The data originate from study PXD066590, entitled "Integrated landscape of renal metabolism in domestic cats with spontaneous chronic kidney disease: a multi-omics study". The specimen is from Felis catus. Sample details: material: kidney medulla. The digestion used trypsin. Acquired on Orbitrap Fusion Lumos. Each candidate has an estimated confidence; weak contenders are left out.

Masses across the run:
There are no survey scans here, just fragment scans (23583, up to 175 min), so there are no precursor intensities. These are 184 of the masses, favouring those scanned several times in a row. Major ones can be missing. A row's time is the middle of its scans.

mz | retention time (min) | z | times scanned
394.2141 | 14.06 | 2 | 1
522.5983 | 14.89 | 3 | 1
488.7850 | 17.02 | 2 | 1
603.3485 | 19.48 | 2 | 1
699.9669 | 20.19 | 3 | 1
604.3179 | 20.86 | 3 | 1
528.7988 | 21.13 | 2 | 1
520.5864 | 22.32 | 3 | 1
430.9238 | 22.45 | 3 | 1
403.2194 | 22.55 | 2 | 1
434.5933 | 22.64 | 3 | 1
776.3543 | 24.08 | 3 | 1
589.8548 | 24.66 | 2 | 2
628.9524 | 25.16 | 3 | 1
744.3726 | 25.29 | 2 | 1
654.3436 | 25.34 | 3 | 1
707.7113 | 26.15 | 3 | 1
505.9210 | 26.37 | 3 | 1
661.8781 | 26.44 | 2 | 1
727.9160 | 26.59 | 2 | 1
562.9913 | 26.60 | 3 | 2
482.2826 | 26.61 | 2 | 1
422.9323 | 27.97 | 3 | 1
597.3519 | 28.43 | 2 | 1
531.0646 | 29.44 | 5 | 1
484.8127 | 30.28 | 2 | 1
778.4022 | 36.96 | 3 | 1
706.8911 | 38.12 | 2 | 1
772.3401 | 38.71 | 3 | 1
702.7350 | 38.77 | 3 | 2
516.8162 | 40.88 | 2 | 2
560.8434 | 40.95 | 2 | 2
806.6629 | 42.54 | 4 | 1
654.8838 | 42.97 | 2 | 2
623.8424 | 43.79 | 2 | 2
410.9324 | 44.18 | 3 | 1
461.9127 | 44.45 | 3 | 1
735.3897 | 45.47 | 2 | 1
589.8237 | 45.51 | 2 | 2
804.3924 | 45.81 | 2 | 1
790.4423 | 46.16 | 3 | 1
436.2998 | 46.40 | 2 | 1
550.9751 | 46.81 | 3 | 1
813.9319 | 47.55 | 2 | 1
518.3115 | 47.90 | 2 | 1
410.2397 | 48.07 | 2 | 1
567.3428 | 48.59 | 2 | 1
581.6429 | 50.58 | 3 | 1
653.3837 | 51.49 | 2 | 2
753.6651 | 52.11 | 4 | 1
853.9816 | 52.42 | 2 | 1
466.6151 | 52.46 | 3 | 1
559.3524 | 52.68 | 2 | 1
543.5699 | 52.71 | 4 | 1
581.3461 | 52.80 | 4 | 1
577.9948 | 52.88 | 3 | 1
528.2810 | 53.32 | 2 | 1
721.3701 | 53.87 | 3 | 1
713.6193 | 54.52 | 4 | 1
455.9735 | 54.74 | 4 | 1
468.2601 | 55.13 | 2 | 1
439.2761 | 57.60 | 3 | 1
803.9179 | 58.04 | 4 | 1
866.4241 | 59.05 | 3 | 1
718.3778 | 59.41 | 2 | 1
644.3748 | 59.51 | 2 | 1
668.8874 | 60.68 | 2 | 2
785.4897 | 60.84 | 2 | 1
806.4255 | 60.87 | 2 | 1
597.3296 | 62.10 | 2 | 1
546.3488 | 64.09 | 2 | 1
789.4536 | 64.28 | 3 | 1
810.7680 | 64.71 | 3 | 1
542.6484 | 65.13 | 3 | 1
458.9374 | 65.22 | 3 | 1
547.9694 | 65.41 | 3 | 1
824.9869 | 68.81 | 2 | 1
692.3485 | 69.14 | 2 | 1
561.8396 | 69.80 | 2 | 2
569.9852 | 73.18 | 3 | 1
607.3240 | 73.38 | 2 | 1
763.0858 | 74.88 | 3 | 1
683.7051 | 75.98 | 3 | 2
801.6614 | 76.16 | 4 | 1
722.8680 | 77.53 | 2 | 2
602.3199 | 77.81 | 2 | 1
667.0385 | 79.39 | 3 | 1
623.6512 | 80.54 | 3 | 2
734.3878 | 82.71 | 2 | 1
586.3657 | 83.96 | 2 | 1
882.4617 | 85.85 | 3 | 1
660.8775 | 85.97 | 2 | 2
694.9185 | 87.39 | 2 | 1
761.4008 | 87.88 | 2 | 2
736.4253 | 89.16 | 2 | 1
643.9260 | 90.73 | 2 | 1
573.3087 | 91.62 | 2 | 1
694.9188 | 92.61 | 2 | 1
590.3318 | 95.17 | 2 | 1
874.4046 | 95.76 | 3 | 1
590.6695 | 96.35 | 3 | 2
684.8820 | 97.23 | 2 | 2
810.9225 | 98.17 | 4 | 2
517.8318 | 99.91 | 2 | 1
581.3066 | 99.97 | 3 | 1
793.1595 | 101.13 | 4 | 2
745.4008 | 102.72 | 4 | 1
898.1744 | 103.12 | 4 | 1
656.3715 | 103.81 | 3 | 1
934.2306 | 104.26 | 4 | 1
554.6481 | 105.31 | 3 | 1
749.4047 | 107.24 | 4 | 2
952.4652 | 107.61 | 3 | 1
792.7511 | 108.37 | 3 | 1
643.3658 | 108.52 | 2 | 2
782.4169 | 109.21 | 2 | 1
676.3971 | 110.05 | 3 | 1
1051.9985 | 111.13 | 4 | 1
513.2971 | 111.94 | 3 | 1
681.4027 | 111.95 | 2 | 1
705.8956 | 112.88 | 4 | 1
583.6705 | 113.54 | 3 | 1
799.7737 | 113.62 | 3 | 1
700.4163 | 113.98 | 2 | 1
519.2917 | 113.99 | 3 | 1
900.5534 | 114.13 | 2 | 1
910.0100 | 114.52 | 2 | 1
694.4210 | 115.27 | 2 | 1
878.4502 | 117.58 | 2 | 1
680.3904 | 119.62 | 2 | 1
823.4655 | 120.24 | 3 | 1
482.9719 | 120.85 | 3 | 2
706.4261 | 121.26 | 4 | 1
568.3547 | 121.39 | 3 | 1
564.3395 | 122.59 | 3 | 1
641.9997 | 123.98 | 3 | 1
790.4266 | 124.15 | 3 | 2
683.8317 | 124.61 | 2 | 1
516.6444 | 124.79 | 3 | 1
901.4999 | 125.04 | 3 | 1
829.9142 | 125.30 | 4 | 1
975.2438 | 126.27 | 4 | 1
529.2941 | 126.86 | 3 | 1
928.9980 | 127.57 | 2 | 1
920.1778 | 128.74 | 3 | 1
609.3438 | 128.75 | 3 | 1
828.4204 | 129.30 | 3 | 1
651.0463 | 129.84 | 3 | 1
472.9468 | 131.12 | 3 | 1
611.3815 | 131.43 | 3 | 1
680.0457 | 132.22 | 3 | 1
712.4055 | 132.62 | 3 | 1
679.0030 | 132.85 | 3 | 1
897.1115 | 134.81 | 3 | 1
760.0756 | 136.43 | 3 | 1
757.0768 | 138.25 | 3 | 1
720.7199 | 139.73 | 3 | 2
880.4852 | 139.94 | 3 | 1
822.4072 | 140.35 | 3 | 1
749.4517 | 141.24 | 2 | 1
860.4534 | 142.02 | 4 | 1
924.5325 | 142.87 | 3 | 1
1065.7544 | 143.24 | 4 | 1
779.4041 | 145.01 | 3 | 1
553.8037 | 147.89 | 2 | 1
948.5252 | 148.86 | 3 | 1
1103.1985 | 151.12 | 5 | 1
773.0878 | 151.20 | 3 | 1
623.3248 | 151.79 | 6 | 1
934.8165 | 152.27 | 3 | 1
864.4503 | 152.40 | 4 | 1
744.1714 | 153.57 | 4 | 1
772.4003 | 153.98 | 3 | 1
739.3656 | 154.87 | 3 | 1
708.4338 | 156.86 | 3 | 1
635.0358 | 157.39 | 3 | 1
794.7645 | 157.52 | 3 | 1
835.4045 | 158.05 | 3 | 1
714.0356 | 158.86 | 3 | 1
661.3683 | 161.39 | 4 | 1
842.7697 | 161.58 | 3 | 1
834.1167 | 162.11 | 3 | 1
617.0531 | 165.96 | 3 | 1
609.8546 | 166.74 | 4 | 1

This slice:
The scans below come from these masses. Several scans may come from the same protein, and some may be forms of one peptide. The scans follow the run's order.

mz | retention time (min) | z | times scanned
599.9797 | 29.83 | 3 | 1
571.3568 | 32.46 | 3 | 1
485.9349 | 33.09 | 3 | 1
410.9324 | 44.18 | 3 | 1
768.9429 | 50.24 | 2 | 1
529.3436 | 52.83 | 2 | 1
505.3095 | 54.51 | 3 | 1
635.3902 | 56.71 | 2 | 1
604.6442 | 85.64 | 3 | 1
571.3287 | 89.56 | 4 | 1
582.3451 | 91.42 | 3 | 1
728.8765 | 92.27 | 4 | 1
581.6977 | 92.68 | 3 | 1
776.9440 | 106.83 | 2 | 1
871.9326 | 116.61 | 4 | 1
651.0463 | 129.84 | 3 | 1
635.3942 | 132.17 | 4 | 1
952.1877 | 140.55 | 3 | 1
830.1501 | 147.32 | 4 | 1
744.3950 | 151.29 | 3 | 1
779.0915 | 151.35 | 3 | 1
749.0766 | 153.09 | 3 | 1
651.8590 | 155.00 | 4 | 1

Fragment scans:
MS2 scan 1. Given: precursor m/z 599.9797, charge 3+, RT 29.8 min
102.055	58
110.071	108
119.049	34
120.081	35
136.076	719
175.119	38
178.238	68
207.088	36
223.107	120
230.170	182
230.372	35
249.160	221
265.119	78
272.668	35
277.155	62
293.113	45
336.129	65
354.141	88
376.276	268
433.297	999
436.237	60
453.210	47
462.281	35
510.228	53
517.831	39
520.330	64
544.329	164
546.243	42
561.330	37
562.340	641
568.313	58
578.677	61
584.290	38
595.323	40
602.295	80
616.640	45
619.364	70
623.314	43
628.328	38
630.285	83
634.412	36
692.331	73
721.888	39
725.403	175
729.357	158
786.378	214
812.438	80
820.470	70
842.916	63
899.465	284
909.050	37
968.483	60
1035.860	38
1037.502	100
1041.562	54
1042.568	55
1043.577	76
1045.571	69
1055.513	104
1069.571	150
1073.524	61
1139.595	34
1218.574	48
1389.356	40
Shortlist:
1) IYESHVGISSYEGK[+229.1629] (0.99)
Source protein: 1,4-alpha-glucan-branching enzyme (GBE1, Q6T308)
Ion assignments: y1 376.276; y2 433.297; y3 562.340; y4 725.403; y5 812.438; y8 1069.571; y13^2 842.916; b2 277.155; b5 630.285; b6 729.357; b7 786.378; b8 899.465; b10 1073.524; y3-18 544.329; y3-18^2 272.668; b9-18 968.483; b10-18 1055.513; b11-18 1218.574; a2 249.160; a5 602.295; int(YE-28) 265.119; int(YE) 293.113; int(ESH-18) 336.129; int(ESH) 354.141; int(ESHV) 453.210; immonium E 102.055; immonium H 110.071; immonium Y 136.076; cleaved tag 230.170

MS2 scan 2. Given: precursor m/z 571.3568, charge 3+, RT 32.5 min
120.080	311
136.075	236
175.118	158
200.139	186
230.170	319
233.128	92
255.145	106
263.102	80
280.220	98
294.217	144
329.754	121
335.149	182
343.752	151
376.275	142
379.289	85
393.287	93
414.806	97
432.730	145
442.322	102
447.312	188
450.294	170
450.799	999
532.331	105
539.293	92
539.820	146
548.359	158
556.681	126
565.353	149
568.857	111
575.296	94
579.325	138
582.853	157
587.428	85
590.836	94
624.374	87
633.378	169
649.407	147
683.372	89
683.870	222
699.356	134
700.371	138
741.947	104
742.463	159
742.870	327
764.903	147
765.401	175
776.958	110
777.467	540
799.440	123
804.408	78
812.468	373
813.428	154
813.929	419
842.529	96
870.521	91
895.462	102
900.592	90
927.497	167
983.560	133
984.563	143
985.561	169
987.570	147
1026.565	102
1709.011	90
Shortlist:
1) [+229.1629]-K[+229.1629]VVDYTTAK[+229.1629] (0.99)
Source protein: small monomeric GTPase (RAB1A, A0ABI7ZMN3)
Ion assignments: y1 376.275; y2 447.312; y3 548.359; y4 649.407; y5 812.468; y6 927.497; y7 1026.565; b1 587.428; b1^2 294.217; b2^2 343.752; b3^2 393.287; b4 900.592; b4^2 450.799; b5^2 532.331; b6^2 582.853; b7^2 633.378; b7-18^2 624.374; precursor-18^3 565.353; immonium Y 136.075; cleaved tag 230.170

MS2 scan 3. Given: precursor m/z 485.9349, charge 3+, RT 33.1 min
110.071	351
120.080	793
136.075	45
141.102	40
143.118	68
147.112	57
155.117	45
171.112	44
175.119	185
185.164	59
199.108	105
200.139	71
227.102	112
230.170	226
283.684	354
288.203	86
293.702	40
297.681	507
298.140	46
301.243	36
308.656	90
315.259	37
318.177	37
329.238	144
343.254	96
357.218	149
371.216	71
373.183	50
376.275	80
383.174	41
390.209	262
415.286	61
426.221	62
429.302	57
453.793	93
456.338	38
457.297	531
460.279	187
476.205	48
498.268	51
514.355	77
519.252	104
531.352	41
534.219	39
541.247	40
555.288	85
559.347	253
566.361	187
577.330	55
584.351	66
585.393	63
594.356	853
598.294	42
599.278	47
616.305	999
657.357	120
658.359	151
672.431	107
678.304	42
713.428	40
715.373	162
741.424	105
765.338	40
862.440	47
Shortlist:
1) [+229.1629]-LNHFVPEAGSR (0.99)
Source protein: Collagen type VI alpha 3 chain (COL6A3, A0ABI7X184)
Ion assignments: y1 175.119; y4 390.209; y5 519.252; y6 616.305; y6^2 308.656; y7 715.373; y8 862.440; b1 343.254; b2 457.297; b3 594.356; b3^2 297.681; b4 741.424; b4^2 371.216; y4-17 373.183; y6-18 598.294; y6-17 599.278; b3-17 577.330; a1 315.259; a2 429.302; a3 566.361; a4 713.428; int(PE-28) 199.108; int(PE) 227.102; int(PEA) 298.140; immonium H 110.071; immonium F 120.080; cleaved tag 230.170

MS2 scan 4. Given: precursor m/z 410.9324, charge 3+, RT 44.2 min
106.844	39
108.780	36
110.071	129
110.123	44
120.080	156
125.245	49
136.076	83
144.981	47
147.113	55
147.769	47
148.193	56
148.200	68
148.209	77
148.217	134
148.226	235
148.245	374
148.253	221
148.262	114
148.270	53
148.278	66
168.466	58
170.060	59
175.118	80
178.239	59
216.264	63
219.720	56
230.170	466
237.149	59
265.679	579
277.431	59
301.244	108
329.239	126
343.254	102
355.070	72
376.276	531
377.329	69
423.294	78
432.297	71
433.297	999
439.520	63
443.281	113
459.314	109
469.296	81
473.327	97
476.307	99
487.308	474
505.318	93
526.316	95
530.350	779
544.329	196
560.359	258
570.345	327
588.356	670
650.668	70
Shortlist:
1) [+229.1629]-VGTTLPGK[+229.1629] (0.98)
Source protein: 1,4-alpha-glucan-branching enzyme (GBE1, Q6T308)
Ion assignments: y1 376.276; y2 433.297; y3 530.350; y3^2 265.679; b1 329.239; b3 487.308; b4 588.356; b3-18 469.296; b4-18 570.345; a1 301.244; a3 459.314; a4 560.359; cleaved tag 230.170

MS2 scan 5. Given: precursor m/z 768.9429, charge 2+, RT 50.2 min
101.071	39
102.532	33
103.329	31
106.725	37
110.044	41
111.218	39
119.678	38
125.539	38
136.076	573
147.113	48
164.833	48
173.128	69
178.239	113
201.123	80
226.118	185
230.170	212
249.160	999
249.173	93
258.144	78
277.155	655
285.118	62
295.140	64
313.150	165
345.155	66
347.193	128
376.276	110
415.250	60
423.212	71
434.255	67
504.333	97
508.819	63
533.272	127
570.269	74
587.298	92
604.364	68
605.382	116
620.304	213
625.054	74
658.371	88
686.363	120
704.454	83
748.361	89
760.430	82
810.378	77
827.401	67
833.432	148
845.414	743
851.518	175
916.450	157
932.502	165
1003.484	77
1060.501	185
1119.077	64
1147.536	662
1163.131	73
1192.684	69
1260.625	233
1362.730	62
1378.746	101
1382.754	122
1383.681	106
Shortlist:
1) [+229.1629]-DQNVFVTQK[+229.1629] (0.90)
Source protein: Collagen type VI alpha 3 chain (COL6A3, A0ABI7X184)
Ion assignments: y1 376.276; y2 504.333; y3 605.382; y4 704.454; y5 851.518; y8 1192.684; b3 587.298; b4 686.363; b5 833.432; b6 932.502; b3-17 570.269; a4 658.371; precursor-17^2 760.430; immonium Q 101.071; cleaved tag 230.170

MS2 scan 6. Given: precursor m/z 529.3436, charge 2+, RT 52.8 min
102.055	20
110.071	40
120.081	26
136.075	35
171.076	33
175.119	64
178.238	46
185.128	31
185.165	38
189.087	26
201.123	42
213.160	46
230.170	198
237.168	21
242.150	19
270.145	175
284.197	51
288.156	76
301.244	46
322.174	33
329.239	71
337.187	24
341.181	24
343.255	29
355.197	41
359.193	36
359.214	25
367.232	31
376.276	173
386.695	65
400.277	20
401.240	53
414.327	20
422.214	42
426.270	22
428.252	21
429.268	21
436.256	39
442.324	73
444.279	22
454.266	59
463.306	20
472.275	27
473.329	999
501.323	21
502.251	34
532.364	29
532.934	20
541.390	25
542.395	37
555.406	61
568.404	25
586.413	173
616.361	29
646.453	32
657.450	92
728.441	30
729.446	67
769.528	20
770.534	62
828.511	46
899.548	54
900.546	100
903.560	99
Shortlist:
1) STVLAIPK[+229.1629] (0.99)
Source protein: Transglutaminase-like domain-containing protein (F13A1, A0ABI7ZRT8)
Ion assignments: y1 376.276; y2 473.329; y3 586.413; y4 657.450; y5 770.534; b2 189.087; b3 288.156; b4 401.240; b5 472.275; y3-18 568.404; b2-18 171.076; b3-18 270.145; b5-18 454.266; a5 444.279; int(LA) 185.128; int(VL-28) 185.165; int(TV) 201.123; int(VL) 213.160; int(VLA) 284.197; cleaved tag 230.170

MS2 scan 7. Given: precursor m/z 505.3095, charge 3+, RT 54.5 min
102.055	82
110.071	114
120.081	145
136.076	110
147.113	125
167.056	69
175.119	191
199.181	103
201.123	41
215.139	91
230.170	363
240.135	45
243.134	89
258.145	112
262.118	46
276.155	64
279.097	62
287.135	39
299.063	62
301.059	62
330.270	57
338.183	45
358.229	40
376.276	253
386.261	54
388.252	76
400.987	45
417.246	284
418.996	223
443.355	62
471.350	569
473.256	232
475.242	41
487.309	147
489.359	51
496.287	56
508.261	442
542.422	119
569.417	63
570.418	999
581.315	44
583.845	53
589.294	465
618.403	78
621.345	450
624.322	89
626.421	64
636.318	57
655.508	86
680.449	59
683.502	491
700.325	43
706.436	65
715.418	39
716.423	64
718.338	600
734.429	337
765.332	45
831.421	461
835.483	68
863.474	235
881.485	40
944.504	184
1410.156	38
Shortlist:
1) K[+229.1629]LVIIEGDLER (0.98)
Source protein: Tropomyosin 3 (TPM3, A0ABI7ZJ59)
Ion assignments: y1 175.119; y3 417.246; y5 589.294; y6 718.338; y7 831.421; y8 944.504; b2 471.350; b3 570.418; b4 683.502; y2-17 287.135; y6-18 700.325; a1 330.270; a2 443.355; a3 542.422; a4 655.508; int(IE-28) 215.139; int(IE) 243.134; immonium E 102.055; cleaved tag 230.170

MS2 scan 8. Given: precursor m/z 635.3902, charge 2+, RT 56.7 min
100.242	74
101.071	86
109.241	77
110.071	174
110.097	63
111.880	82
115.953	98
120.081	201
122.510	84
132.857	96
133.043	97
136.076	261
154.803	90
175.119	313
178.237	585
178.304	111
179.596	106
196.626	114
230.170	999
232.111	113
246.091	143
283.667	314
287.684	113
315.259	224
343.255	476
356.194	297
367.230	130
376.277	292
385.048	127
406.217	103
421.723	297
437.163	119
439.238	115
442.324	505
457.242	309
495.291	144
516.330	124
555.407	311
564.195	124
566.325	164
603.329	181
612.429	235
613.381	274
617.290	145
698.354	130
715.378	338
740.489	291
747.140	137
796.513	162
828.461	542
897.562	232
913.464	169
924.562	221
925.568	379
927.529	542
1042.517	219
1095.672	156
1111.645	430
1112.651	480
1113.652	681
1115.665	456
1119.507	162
Shortlist:
1) [+229.1629]-LVLGPSTPTR (0.99)
Source protein: Calponin-homology (CH) domain-containing protein (SMTN, A0ABI7ZSC8)
Ion assignments: y1 175.119; y7 715.378; y8 828.461; y9 927.529; b1 343.255; b2 442.324; b3 555.407; b4 612.429; b6 796.513; b7 897.562; b9 1095.672; y3-17 356.194; y4-17 457.242; y7-17 698.354; y8-17^2 406.217; a1 315.259; cleaved tag 230.170

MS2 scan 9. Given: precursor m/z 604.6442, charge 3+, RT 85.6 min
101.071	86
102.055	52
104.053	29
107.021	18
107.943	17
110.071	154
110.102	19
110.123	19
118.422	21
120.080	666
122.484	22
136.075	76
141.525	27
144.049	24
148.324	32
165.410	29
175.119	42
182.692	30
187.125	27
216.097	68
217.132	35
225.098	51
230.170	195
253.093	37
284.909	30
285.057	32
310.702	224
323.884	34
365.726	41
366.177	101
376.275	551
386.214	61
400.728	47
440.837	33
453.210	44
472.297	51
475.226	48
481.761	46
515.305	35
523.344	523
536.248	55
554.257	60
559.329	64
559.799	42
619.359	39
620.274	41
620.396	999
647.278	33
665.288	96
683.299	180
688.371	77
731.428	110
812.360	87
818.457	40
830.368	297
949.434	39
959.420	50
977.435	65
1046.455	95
Shortlist:
1) LDHSTEFFSQPFK[+229.1629] (0.99)
Source protein: 1,4-alpha-glucan-branching enzyme (GBE1, Q6T308)
Ion assignments: y1 376.275; y2 523.344; y3 620.396; y3^2 310.702; b3 366.177; b4 453.210; b5 554.257; b6 683.299; b7 830.368; b8 977.435; y4-17 731.428; y5-17 818.457; b5-18 536.248; b6-18 665.288; b7-18 812.360; b8-18 959.420; b9-18 1046.455; a8 949.434; int(SQ) 216.097; int(HS) 225.098; int(DH) 253.093; immonium Q 101.071; immonium E 102.055; immonium H 110.071; immonium F 120.080; cleaved tag 230.170

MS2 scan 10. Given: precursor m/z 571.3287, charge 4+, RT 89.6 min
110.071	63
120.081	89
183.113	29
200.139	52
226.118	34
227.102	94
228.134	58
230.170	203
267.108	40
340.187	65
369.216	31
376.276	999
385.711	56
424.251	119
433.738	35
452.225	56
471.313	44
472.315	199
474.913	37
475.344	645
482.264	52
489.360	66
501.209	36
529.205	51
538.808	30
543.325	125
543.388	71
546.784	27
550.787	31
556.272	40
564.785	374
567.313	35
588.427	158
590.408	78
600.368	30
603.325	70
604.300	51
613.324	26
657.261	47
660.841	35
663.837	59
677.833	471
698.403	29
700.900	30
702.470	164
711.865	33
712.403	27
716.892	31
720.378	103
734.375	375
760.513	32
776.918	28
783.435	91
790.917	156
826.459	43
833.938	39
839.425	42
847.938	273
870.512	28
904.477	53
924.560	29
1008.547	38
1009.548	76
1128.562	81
Shortlist:
1) FDEHQNK[+229.1629]PEILNLVK[+229.1629] (0.99)
Source protein: Collagen type VI alpha 3 chain (COL6A3, A0ABI7X184)
Ion assignments: y1 376.276; y2 475.344; y3 588.427; y4 702.470; b4 529.205; b5 657.261; b7 1128.562; b7^2 564.785; b9^2 677.833; b9^3 452.225; b10^2 734.375; b11^2 790.917; b12^2 847.938; b13^2 904.477; b13^3 603.325; b7-17^2 556.272; b8-18^2 604.300; b12-17^2 839.425; a4 501.209; int(LN-28) 200.139; int(PE) 227.102; int(LN) 228.134; int(EH) 267.108; int(PEI) 340.187; int(PEILN) 567.313; int(QNK[+229.1629]) 600.368; int(NK[+229.1629]PE) 698.403; immonium H 110.071; immonium F 120.081; cleaved tag 230.170

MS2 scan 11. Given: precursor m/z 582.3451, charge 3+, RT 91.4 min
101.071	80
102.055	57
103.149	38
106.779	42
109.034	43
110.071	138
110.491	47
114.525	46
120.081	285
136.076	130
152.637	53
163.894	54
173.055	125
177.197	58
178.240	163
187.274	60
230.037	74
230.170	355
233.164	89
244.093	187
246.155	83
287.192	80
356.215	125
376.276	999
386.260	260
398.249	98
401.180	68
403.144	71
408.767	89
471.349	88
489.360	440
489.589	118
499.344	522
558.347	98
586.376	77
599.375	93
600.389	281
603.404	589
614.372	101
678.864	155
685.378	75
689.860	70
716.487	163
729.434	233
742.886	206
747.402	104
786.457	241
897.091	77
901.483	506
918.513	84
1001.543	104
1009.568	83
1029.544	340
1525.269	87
Shortlist:
1) [+229.1629]-GVITEGDQLNIK[+229.1629] (0.99)
Source protein: Platelet endothelial cell adhesion molecule (PECAM1, A0ABI7ZV61)
Ion assignments: y1 376.276; y2 489.360; y3 603.404; y4 716.487; b1 287.192; b2 386.260; b3 499.344; b4 600.389; b5 729.434; b6 786.457; b7 901.483; b8 1029.544; y3-17 586.376; a3 471.349; a8 1001.543; int(GD) 173.055; int(DQ) 244.093; int(TEGD) 403.144; immonium Q 101.071; immonium E 102.055; cleaved tag 230.170

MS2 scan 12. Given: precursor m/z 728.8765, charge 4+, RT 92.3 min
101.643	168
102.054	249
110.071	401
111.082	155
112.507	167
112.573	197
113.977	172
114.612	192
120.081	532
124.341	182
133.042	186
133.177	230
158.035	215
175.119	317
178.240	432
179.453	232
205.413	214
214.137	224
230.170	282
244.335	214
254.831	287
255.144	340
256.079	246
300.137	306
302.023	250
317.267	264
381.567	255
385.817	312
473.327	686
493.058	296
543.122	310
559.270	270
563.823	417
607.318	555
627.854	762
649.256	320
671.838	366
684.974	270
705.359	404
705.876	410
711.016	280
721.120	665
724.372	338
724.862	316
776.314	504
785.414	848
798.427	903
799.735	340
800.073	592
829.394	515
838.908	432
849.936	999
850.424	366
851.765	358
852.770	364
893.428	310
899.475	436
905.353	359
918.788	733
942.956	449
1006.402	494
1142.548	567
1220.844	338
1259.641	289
Shortlist:
1) [+229.1629]-EIRPNSTVQWEEVC[+57.0215]RPWVSGPR as its M+1 isotope (0.99)
Source protein: Transglutaminase-like domain-containing protein (F13A1, A0ABI7ZRT8)
Ion assignments: y1 175.119; y7 798.427; y10^2 607.318; y11^2 671.838; y13^2 829.394; y14^2 893.428; y15^2 942.956; y19^2 1142.548; y21^3 851.765; b8^2 563.823; b9^2 627.854; b11^2 785.414; b12^2 849.936; b13^2 899.475; b15^3 705.359; b17^3 799.735; y2-17 255.144; precursor-17^4 724.372; immonium E 102.054; immonium C(cam) 133.042; cleaved tag 230.170; b17^3 M+1 800.073

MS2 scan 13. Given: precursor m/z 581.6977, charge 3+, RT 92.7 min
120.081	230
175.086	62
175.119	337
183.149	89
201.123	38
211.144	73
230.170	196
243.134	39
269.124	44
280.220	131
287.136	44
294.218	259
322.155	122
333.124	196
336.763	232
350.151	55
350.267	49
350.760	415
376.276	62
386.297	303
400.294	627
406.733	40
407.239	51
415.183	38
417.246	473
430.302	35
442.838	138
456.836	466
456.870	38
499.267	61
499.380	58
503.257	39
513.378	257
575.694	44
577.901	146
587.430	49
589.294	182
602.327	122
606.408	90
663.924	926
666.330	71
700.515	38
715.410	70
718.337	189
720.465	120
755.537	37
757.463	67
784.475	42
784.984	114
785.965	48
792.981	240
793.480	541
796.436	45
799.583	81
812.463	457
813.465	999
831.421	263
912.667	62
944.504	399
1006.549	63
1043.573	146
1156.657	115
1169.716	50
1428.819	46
Against scan 7, the neutral mass is about 229.16 Da heavier. Shared peaks include that scan's y1, y3, y5, y6, y7 and y8. Shifted by that mass: scan 7's b2 to 700.515, b3 to 799.583, b4 to 912.667.
Shortlist:
1) [+229.1629]-K[+229.1629]LVIIEGDLER (0.99)
Source protein: Tropomyosin 3 (TPM3, A0ABI7ZJ59)
Ion assignments: y1 175.119; y3 417.246; y5 589.294; y6 718.337; y7 831.421; y8 944.504; y9 1043.573; y10 1156.657; b1 587.430; b1^2 294.218; b2 700.515; b2^2 350.760; b3 799.583; b3^2 400.294; b4 912.667; b4^2 456.836; b5^2 513.378; b6^2 577.901; b7^2 606.408; b8^2 663.924; b9^2 720.465; b10^2 784.984; y2-17 287.136; precursor-18^3 575.694; int(IE) 243.134; int(IEGD) 415.183; cleaved tag 230.170

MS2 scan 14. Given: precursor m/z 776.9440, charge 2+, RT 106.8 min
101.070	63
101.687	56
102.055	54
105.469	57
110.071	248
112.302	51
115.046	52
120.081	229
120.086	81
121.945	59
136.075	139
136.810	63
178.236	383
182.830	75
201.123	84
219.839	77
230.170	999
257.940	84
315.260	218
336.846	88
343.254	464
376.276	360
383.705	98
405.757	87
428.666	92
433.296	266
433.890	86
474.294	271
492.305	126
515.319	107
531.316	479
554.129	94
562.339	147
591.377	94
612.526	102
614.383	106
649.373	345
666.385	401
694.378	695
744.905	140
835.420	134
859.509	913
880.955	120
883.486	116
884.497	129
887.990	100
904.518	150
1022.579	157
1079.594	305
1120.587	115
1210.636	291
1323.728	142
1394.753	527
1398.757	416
Shortlist:
1) [+229.1629]-LMGYPLSEGK[+229.1629] (0.99)
Source protein: Carboxylic ester hydrolase (CES-K1, Q766D7)
Ion assignments: y1 376.276; y2 433.296; y3 562.339; y4 649.373; y6 859.509; y7 1022.579; y8 1079.594; y9 1210.636; b1 343.254; b2 474.294; b3 531.316; b4 694.378; b6 904.518; b8 1120.587; a1 315.260; a4 666.385; int(LS) 201.123; immonium E 102.055; immonium Y 136.075; cleaved tag 230.170

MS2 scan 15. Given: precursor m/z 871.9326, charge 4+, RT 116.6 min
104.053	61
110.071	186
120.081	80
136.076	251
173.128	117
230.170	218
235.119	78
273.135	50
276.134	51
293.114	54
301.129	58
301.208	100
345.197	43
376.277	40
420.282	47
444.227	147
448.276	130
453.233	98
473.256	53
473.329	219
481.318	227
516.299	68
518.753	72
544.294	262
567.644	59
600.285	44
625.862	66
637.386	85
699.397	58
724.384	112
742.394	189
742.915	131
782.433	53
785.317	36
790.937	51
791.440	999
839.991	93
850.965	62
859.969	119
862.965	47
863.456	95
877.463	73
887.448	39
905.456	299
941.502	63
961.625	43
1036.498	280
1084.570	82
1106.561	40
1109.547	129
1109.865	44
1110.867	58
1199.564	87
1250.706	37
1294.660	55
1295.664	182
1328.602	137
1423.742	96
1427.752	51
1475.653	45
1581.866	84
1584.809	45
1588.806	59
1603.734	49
Shortlist:
1) [+229.1629]-DAGAPTYMYEFQYHPSFSSDMK[+229.1629]PK[+229.1629] (0.99)
Source protein: Carboxylic ester hydrolase (CES-K1, Q766D7)
Ion assignments: y1 376.277; y2 473.329; y4 961.625; y4^2 481.318; y7^2 625.862; y8^2 699.397; y9^2 742.915; y10 1581.866; y10^2 791.440; y11^2 859.969; y12^2 941.502; b1 345.197; b3 473.256; b4 544.294; b6 742.394; b7 905.456; b8 1036.498; b9 1199.564; b10 1328.602; b12 1603.734; y10-18^2 782.433; y11-18^2 850.965; b6-18 724.384; b7-18 887.448; a4 516.299; a7 877.463; int(HP) 235.119; int(YH-28) 273.135; int(FQ) 276.134; int(YE) 293.114; int(YH) 301.129; int(PTYMYE) 785.317; immonium M 104.053; immonium H 110.071; immonium F 120.081; immonium Y 136.076; cleaved tag 230.170

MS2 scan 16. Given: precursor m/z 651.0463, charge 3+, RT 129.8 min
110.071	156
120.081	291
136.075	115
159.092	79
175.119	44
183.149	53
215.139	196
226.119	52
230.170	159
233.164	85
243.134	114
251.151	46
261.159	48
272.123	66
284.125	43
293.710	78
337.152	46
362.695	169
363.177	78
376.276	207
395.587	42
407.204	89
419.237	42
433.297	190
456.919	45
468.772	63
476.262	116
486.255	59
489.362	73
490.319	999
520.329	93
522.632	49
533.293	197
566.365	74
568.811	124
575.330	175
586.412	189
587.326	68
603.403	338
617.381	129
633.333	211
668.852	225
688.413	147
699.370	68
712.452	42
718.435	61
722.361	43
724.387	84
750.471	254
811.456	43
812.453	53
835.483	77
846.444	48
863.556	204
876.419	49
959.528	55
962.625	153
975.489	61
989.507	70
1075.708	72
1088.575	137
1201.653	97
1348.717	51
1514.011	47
Shortlist:
1) IEDGVPQHLVLFLGGK[+229.1629] (0.99)
Source protein: Collagen type VI alpha 3 chain (COL6A3, A0ABI7X184)
Ion assignments: y1 376.276; y2 433.297; y3 490.319; y4 603.403; y5 750.471; y6 863.556; y7 962.625; y8 1075.708; b2 243.134; b8 876.419; b9 989.507; b10 1088.575; b11 1201.653; b12 1348.717; b9-18^2 486.255; a2 215.139; int(PQ) 226.119; int(LF-28) 233.164; int(HL) 251.151; int(LF) 261.159; int(DGV) 272.123; int(PQH) 363.177; int(PQHL) 476.262; int(PQHLV) 575.330; int(PQHLVL) 688.413; immonium H 110.071; immonium F 120.081; cleaved tag 230.170

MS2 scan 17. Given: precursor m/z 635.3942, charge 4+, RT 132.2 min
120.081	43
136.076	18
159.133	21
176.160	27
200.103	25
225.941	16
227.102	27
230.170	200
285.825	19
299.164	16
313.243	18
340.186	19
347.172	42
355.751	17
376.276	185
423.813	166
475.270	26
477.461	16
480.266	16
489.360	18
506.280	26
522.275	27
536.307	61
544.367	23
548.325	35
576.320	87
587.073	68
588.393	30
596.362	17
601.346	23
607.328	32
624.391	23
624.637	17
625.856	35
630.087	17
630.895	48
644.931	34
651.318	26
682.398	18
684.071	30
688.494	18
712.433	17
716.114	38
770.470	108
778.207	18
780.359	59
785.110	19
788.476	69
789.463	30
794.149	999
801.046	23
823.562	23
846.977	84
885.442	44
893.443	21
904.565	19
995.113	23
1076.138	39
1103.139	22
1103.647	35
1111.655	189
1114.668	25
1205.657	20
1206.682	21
Shortlist:
1) [+229.1629]-YEEEIK[+229.1629]ILTDK[+229.1629]LK[+229.1629] (0.99)
Source protein: Tropomyosin 3 (TPM3, A0ABI7ZJ59)
Ion assignments: y1 376.276; y2 489.360; y3^2 423.813; y6^2 588.393; y7^2 644.931; y8^2 823.562; y9^3 587.073; y10^3 630.087; y12^3 716.114; b2 522.275; b3 651.318; b4 780.359; b5 893.443; b6^2 625.856; b7^2 682.398; b9^2 789.463; b10^2 846.977; b11^3 684.071; precursor-18^4 630.895; immonium Y 136.076; cleaved tag 230.170

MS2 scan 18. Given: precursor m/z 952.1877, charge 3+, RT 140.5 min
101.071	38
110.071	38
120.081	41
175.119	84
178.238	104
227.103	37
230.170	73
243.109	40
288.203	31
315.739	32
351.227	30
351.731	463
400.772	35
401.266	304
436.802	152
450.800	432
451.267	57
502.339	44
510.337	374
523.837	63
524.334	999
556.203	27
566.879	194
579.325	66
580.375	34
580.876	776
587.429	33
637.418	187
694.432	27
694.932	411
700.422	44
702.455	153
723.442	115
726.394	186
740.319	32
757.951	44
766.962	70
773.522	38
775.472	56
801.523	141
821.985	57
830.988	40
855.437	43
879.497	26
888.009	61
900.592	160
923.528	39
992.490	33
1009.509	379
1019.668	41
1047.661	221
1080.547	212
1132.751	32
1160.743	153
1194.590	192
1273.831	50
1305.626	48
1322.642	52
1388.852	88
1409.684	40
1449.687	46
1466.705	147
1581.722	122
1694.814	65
Shortlist:
1) [+229.1629]-K[+229.1629]DVVFLIDGSQNAGPEFQYIR (0.99)
Source protein: Collagen type VI alpha 3 chain (COL6A3, A0ABI7X184)
Ion assignments: y1 175.119; y2 288.203; y3 451.267; y4 579.325; y5 726.394; y6 855.437; y8 1009.509; y9 1080.547; y10 1194.590; y11 1322.642; y12 1409.684; y13 1466.705; y14 1581.722; y15 1694.814; b1 587.429; b2 702.455; b2^2 351.731; b3 801.523; b3^2 401.266; b4 900.592; b4^2 450.800; b5 1047.661; b5^2 524.334; b6 1160.743; b6^2 580.876; b7 1273.831; b7^2 637.418; b8 1388.852; b8^2 694.932; b9^2 723.442; b10^2 766.962; b11^2 830.988; b12^2 888.009; b13^2 923.528; y8-17 992.490; y11-17 1305.626; y13-17 1449.687; b10-18^2 757.951; b11-18^2 821.985; b12-17^2 879.497; a3 773.522; a5 1019.668; a6 1132.751; int(PE) 227.103; int(QN) 243.109; immonium Q 101.071; immonium F 120.081; cleaved tag 230.170

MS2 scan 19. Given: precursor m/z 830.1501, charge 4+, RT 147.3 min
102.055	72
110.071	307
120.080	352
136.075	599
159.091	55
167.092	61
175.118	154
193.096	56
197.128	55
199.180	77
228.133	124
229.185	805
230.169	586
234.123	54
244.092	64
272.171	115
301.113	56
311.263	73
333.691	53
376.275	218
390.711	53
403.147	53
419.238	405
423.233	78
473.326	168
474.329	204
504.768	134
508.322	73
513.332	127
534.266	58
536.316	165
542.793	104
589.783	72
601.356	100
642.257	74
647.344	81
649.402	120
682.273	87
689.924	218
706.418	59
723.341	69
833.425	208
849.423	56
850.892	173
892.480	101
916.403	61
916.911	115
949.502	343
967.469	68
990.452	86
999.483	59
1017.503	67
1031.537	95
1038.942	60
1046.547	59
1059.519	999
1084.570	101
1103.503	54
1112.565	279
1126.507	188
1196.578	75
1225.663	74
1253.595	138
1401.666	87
Shortlist:
1) LITHALGGEGYLNFMGNEFGHPEWLDFPR (0.99)
Source protein: 1,4-alpha-glucan-branching enzyme (GBE1, Q6T308)
Ion assignments: y1 175.118; y2 272.171; y3 419.238; y4 534.266; y5 647.344; y6 833.425; y8 1059.519; y9 1196.578; y10 1253.595; y14^2 850.892; y15^2 916.403; y18^2 1103.503; b5 536.316; b6 649.402; b7 706.418; b9 892.480; b10 949.502; b11 1112.565; b12 1225.663; y9-18^2 589.783; a2 199.180; a5 508.322; a11 1084.570; int(LN) 228.133; int(NE) 244.092; int(GNE) 301.113; int(ITHA) 423.233; immonium E 102.055; immonium H 110.071; immonium F 120.080; immonium Y 136.075; immonium W 159.091; y15^2 M+1 916.911

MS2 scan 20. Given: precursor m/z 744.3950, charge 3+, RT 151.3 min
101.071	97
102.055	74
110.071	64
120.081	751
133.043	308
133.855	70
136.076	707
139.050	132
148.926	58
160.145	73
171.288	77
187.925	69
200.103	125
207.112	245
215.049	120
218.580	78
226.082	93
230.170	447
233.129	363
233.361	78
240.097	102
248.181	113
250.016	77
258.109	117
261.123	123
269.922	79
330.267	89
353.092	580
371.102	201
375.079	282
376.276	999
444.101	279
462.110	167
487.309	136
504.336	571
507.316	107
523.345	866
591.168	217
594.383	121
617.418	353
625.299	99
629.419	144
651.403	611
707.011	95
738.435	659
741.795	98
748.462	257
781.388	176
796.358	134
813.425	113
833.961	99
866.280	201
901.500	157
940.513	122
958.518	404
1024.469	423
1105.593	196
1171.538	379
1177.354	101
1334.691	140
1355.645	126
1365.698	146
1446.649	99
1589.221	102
Shortlist:
1) DLSSHQLNEFLAQMLQK[+229.1629] (0.99)
Source protein: Leukotriene A(4) hydrolase (LTA4H, A0ABI7XWI5)
Ion assignments: y1 376.276; y2 504.336; y3 617.418; y4 748.462; y14^2 958.518; b7 781.388; b9 1024.469; b10 1171.538; y2-17 487.309; immonium Q 101.071; immonium E 102.055; immonium H 110.071; immonium F 120.081; cleaved tag 230.170

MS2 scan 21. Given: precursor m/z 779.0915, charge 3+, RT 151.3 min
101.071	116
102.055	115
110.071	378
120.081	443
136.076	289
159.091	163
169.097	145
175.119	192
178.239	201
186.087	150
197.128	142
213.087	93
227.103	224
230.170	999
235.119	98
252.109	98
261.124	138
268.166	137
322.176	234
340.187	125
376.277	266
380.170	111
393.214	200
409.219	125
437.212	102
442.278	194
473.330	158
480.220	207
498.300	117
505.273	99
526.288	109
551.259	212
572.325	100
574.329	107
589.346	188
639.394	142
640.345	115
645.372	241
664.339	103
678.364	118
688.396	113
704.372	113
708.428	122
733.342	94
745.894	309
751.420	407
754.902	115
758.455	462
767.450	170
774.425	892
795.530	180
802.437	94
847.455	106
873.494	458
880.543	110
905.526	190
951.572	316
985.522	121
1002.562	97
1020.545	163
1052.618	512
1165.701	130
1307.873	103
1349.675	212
Shortlist:
1) RDILFLFDGSANLVGQFPAVR (0.99)
Source protein: Collagen type VI alpha 3 chain (COL6A3, A0ABI7X184)
Ion assignments: y1 175.119; y4 442.278; y5 589.346; y7 774.425; y8 873.494; b4 498.300; b5 645.372; b6 758.455; b7 905.526; b8 1020.545; b12 1349.675; y5-17 572.325; int(PAV) 268.166; immonium Q 101.071; immonium F 120.081

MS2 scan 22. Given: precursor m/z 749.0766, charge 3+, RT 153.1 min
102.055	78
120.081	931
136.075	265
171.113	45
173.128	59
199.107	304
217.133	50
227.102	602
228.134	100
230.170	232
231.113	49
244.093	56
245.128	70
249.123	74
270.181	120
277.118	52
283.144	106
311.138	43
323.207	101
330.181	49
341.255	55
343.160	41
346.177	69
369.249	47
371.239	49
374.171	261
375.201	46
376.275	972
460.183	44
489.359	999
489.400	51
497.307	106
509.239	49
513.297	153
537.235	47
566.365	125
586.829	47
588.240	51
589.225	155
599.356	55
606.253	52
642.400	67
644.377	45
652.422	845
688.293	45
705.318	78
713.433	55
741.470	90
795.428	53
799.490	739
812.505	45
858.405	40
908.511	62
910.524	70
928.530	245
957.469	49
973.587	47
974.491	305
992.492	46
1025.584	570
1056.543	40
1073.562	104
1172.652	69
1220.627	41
Shortlist:
1) IGVVQFSNEVFPEFYLK[+229.1629] (0.99)
Source protein: Collagen type VI alpha 3 chain (COL6A3, A0ABI7X184)
Ion assignments: y1 376.275; y2 489.359; y3 652.422; y4 799.490; y5 928.530; y6 1025.584; y6^2 513.297; y7 1172.652; y7^2 586.829; b2 171.113; b3 270.181; b4 369.249; b5 497.307; b6 644.377; b9 974.491; b10 1073.562; b11 1220.627; y5-18 910.524; b9-17 957.469; b10-17 1056.543; a4 341.255; int(PE-28) 199.107; int(FP-28) 217.133; int(PE) 227.102; int(VQ) 228.134; int(NE) 244.093; int(FP) 245.128; int(EF-28) 249.123; int(EF) 277.118; int(FY-28) 283.144; int(FY) 311.138; int(NEV) 343.160; int(FPE) 374.171; int(VQF) 375.201; int(PEFY) 537.235; immonium E 102.055; immonium F 120.081; immonium Y 136.075; cleaved tag 230.170

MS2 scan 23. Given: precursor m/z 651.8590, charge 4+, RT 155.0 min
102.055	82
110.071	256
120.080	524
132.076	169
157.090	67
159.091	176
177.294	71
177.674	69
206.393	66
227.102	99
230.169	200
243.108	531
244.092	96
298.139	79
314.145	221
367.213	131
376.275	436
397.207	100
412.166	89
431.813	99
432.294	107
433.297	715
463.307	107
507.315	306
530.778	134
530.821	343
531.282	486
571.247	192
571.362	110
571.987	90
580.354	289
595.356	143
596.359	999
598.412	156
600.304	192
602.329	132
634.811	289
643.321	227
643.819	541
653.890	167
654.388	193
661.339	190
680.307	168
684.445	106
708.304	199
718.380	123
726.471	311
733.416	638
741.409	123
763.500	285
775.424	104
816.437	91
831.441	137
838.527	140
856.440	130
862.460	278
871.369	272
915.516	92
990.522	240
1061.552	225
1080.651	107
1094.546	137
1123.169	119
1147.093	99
Shortlist:
1) [+229.1629]-LHLGIPEAVFVEDVDSFMK[+229.1629] (0.99)
Source protein: Prefoldin subunit 3 (VBP1, A0ABI7VUC2)
Ion assignments: y1 376.275; y2 507.315; y3 654.388; y4 741.409; y5 856.440; b5 763.500; b8^2 530.821; b9^2 580.354; b10^2 653.890; int(PEA) 298.139; int(GIPE) 397.207; immonium E 102.055; immonium H 110.071; immonium F 120.080; cleaved tag 230.169

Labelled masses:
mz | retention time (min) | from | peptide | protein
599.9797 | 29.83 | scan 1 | IYESHVGISSYEGK[+229.1629] | GBE1
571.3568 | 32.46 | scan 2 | [+229.1629]-K[+229.1629]VVDYTTAK[+229.1629] | RAB1A
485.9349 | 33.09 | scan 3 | [+229.1629]-LNHFVPEAGSR | COL6A3
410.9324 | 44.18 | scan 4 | [+229.1629]-VGTTLPGK[+229.1629] | GBE1
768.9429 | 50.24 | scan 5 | [+229.1629]-DQNVFVTQK[+229.1629] | COL6A3
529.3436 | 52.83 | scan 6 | STVLAIPK[+229.1629] | F13A1
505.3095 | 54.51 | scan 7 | K[+229.1629]LVIIEGDLER | TPM3
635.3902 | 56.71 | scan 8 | [+229.1629]-LVLGPSTPTR | SMTN
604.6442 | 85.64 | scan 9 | LDHSTEFFSQPFK[+229.1629] | GBE1
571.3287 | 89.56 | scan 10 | FDEHQNK[+229.1629]PEILNLVK[+229.1629] | COL6A3
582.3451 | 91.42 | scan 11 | [+229.1629]-GVITEGDQLNIK[+229.1629] | PECAM1
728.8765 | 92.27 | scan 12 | [+229.1629]-EIRPNSTVQWEEVC[+57.0215]RPWVSGPR as its M+1 isotope | F13A1
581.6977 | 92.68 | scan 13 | [+229.1629]-K[+229.1629]LVIIEGDLER | TPM3
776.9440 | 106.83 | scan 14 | [+229.1629]-LMGYPLSEGK[+229.1629] | CES-K1
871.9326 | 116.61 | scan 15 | [+229.1629]-DAGAPTYMYEFQYHPSFSSDMK[+229.1629]PK[+229.1629] | CES-K1
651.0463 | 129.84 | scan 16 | IEDGVPQHLVLFLGGK[+229.1629] | COL6A3
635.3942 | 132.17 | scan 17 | [+229.1629]-YEEEIK[+229.1629]ILTDK[+229.1629]LK[+229.1629] | TPM3
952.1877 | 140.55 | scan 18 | [+229.1629]-K[+229.1629]DVVFLIDGSQNAGPEFQYIR | COL6A3
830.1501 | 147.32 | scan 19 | LITHALGGEGYLNFMGNEFGHPEWLDFPR | GBE1
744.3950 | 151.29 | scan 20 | DLSSHQLNEFLAQMLQK[+229.1629] | LTA4H
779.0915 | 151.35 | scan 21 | RDILFLFDGSANLVGQFPAVR | COL6A3
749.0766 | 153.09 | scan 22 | IGVVQFSNEVFPEFYLK[+229.1629] | COL6A3
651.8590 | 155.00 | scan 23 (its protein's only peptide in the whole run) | [+229.1629]-LHLGIPEAVFVEDVDSFMK[+229.1629] | VBP1 (rests on one peptide)

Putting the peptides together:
- Scans 1, 4, 9 and 19: 4 peptides of 1,4-alpha-glucan-branching enzyme (GBE1, Q6T308). These scans cover residues 196-209, 522-550, 635-642 and 660-672 of its 699 residues.
- Scans 3, 5, 10, 16, 18, 21 and 22: 7 peptides of Collagen type VI alpha 3 chain (COL6A3, A0ABI7X184). These scans cover residues 630-650, 684-698, 1026-1046, 1269-1285, 1330-1345, 1522-1532 and 1642-1650 of its 2972 residues.
- Scans 6 and 12: 2 peptides of Transglutaminase-like domain-containing protein (F13A1, A0ABI7ZRT8). These scans cover residues 625-632 and 683-704 of its 732 residues.
- Scans 7, 13 and 17: 2 peptides of Tropomyosin 3 (TPM3, A0ABI7ZJ59). These scans cover residues 169-179 and 222-234 of its 285 residues.
- Scans 14 and 15: 2 peptides of Carboxylic ester hydrolase (CES-K1, Q766D7). These scans cover residues 362-371 and 438-461 of its 566 residues.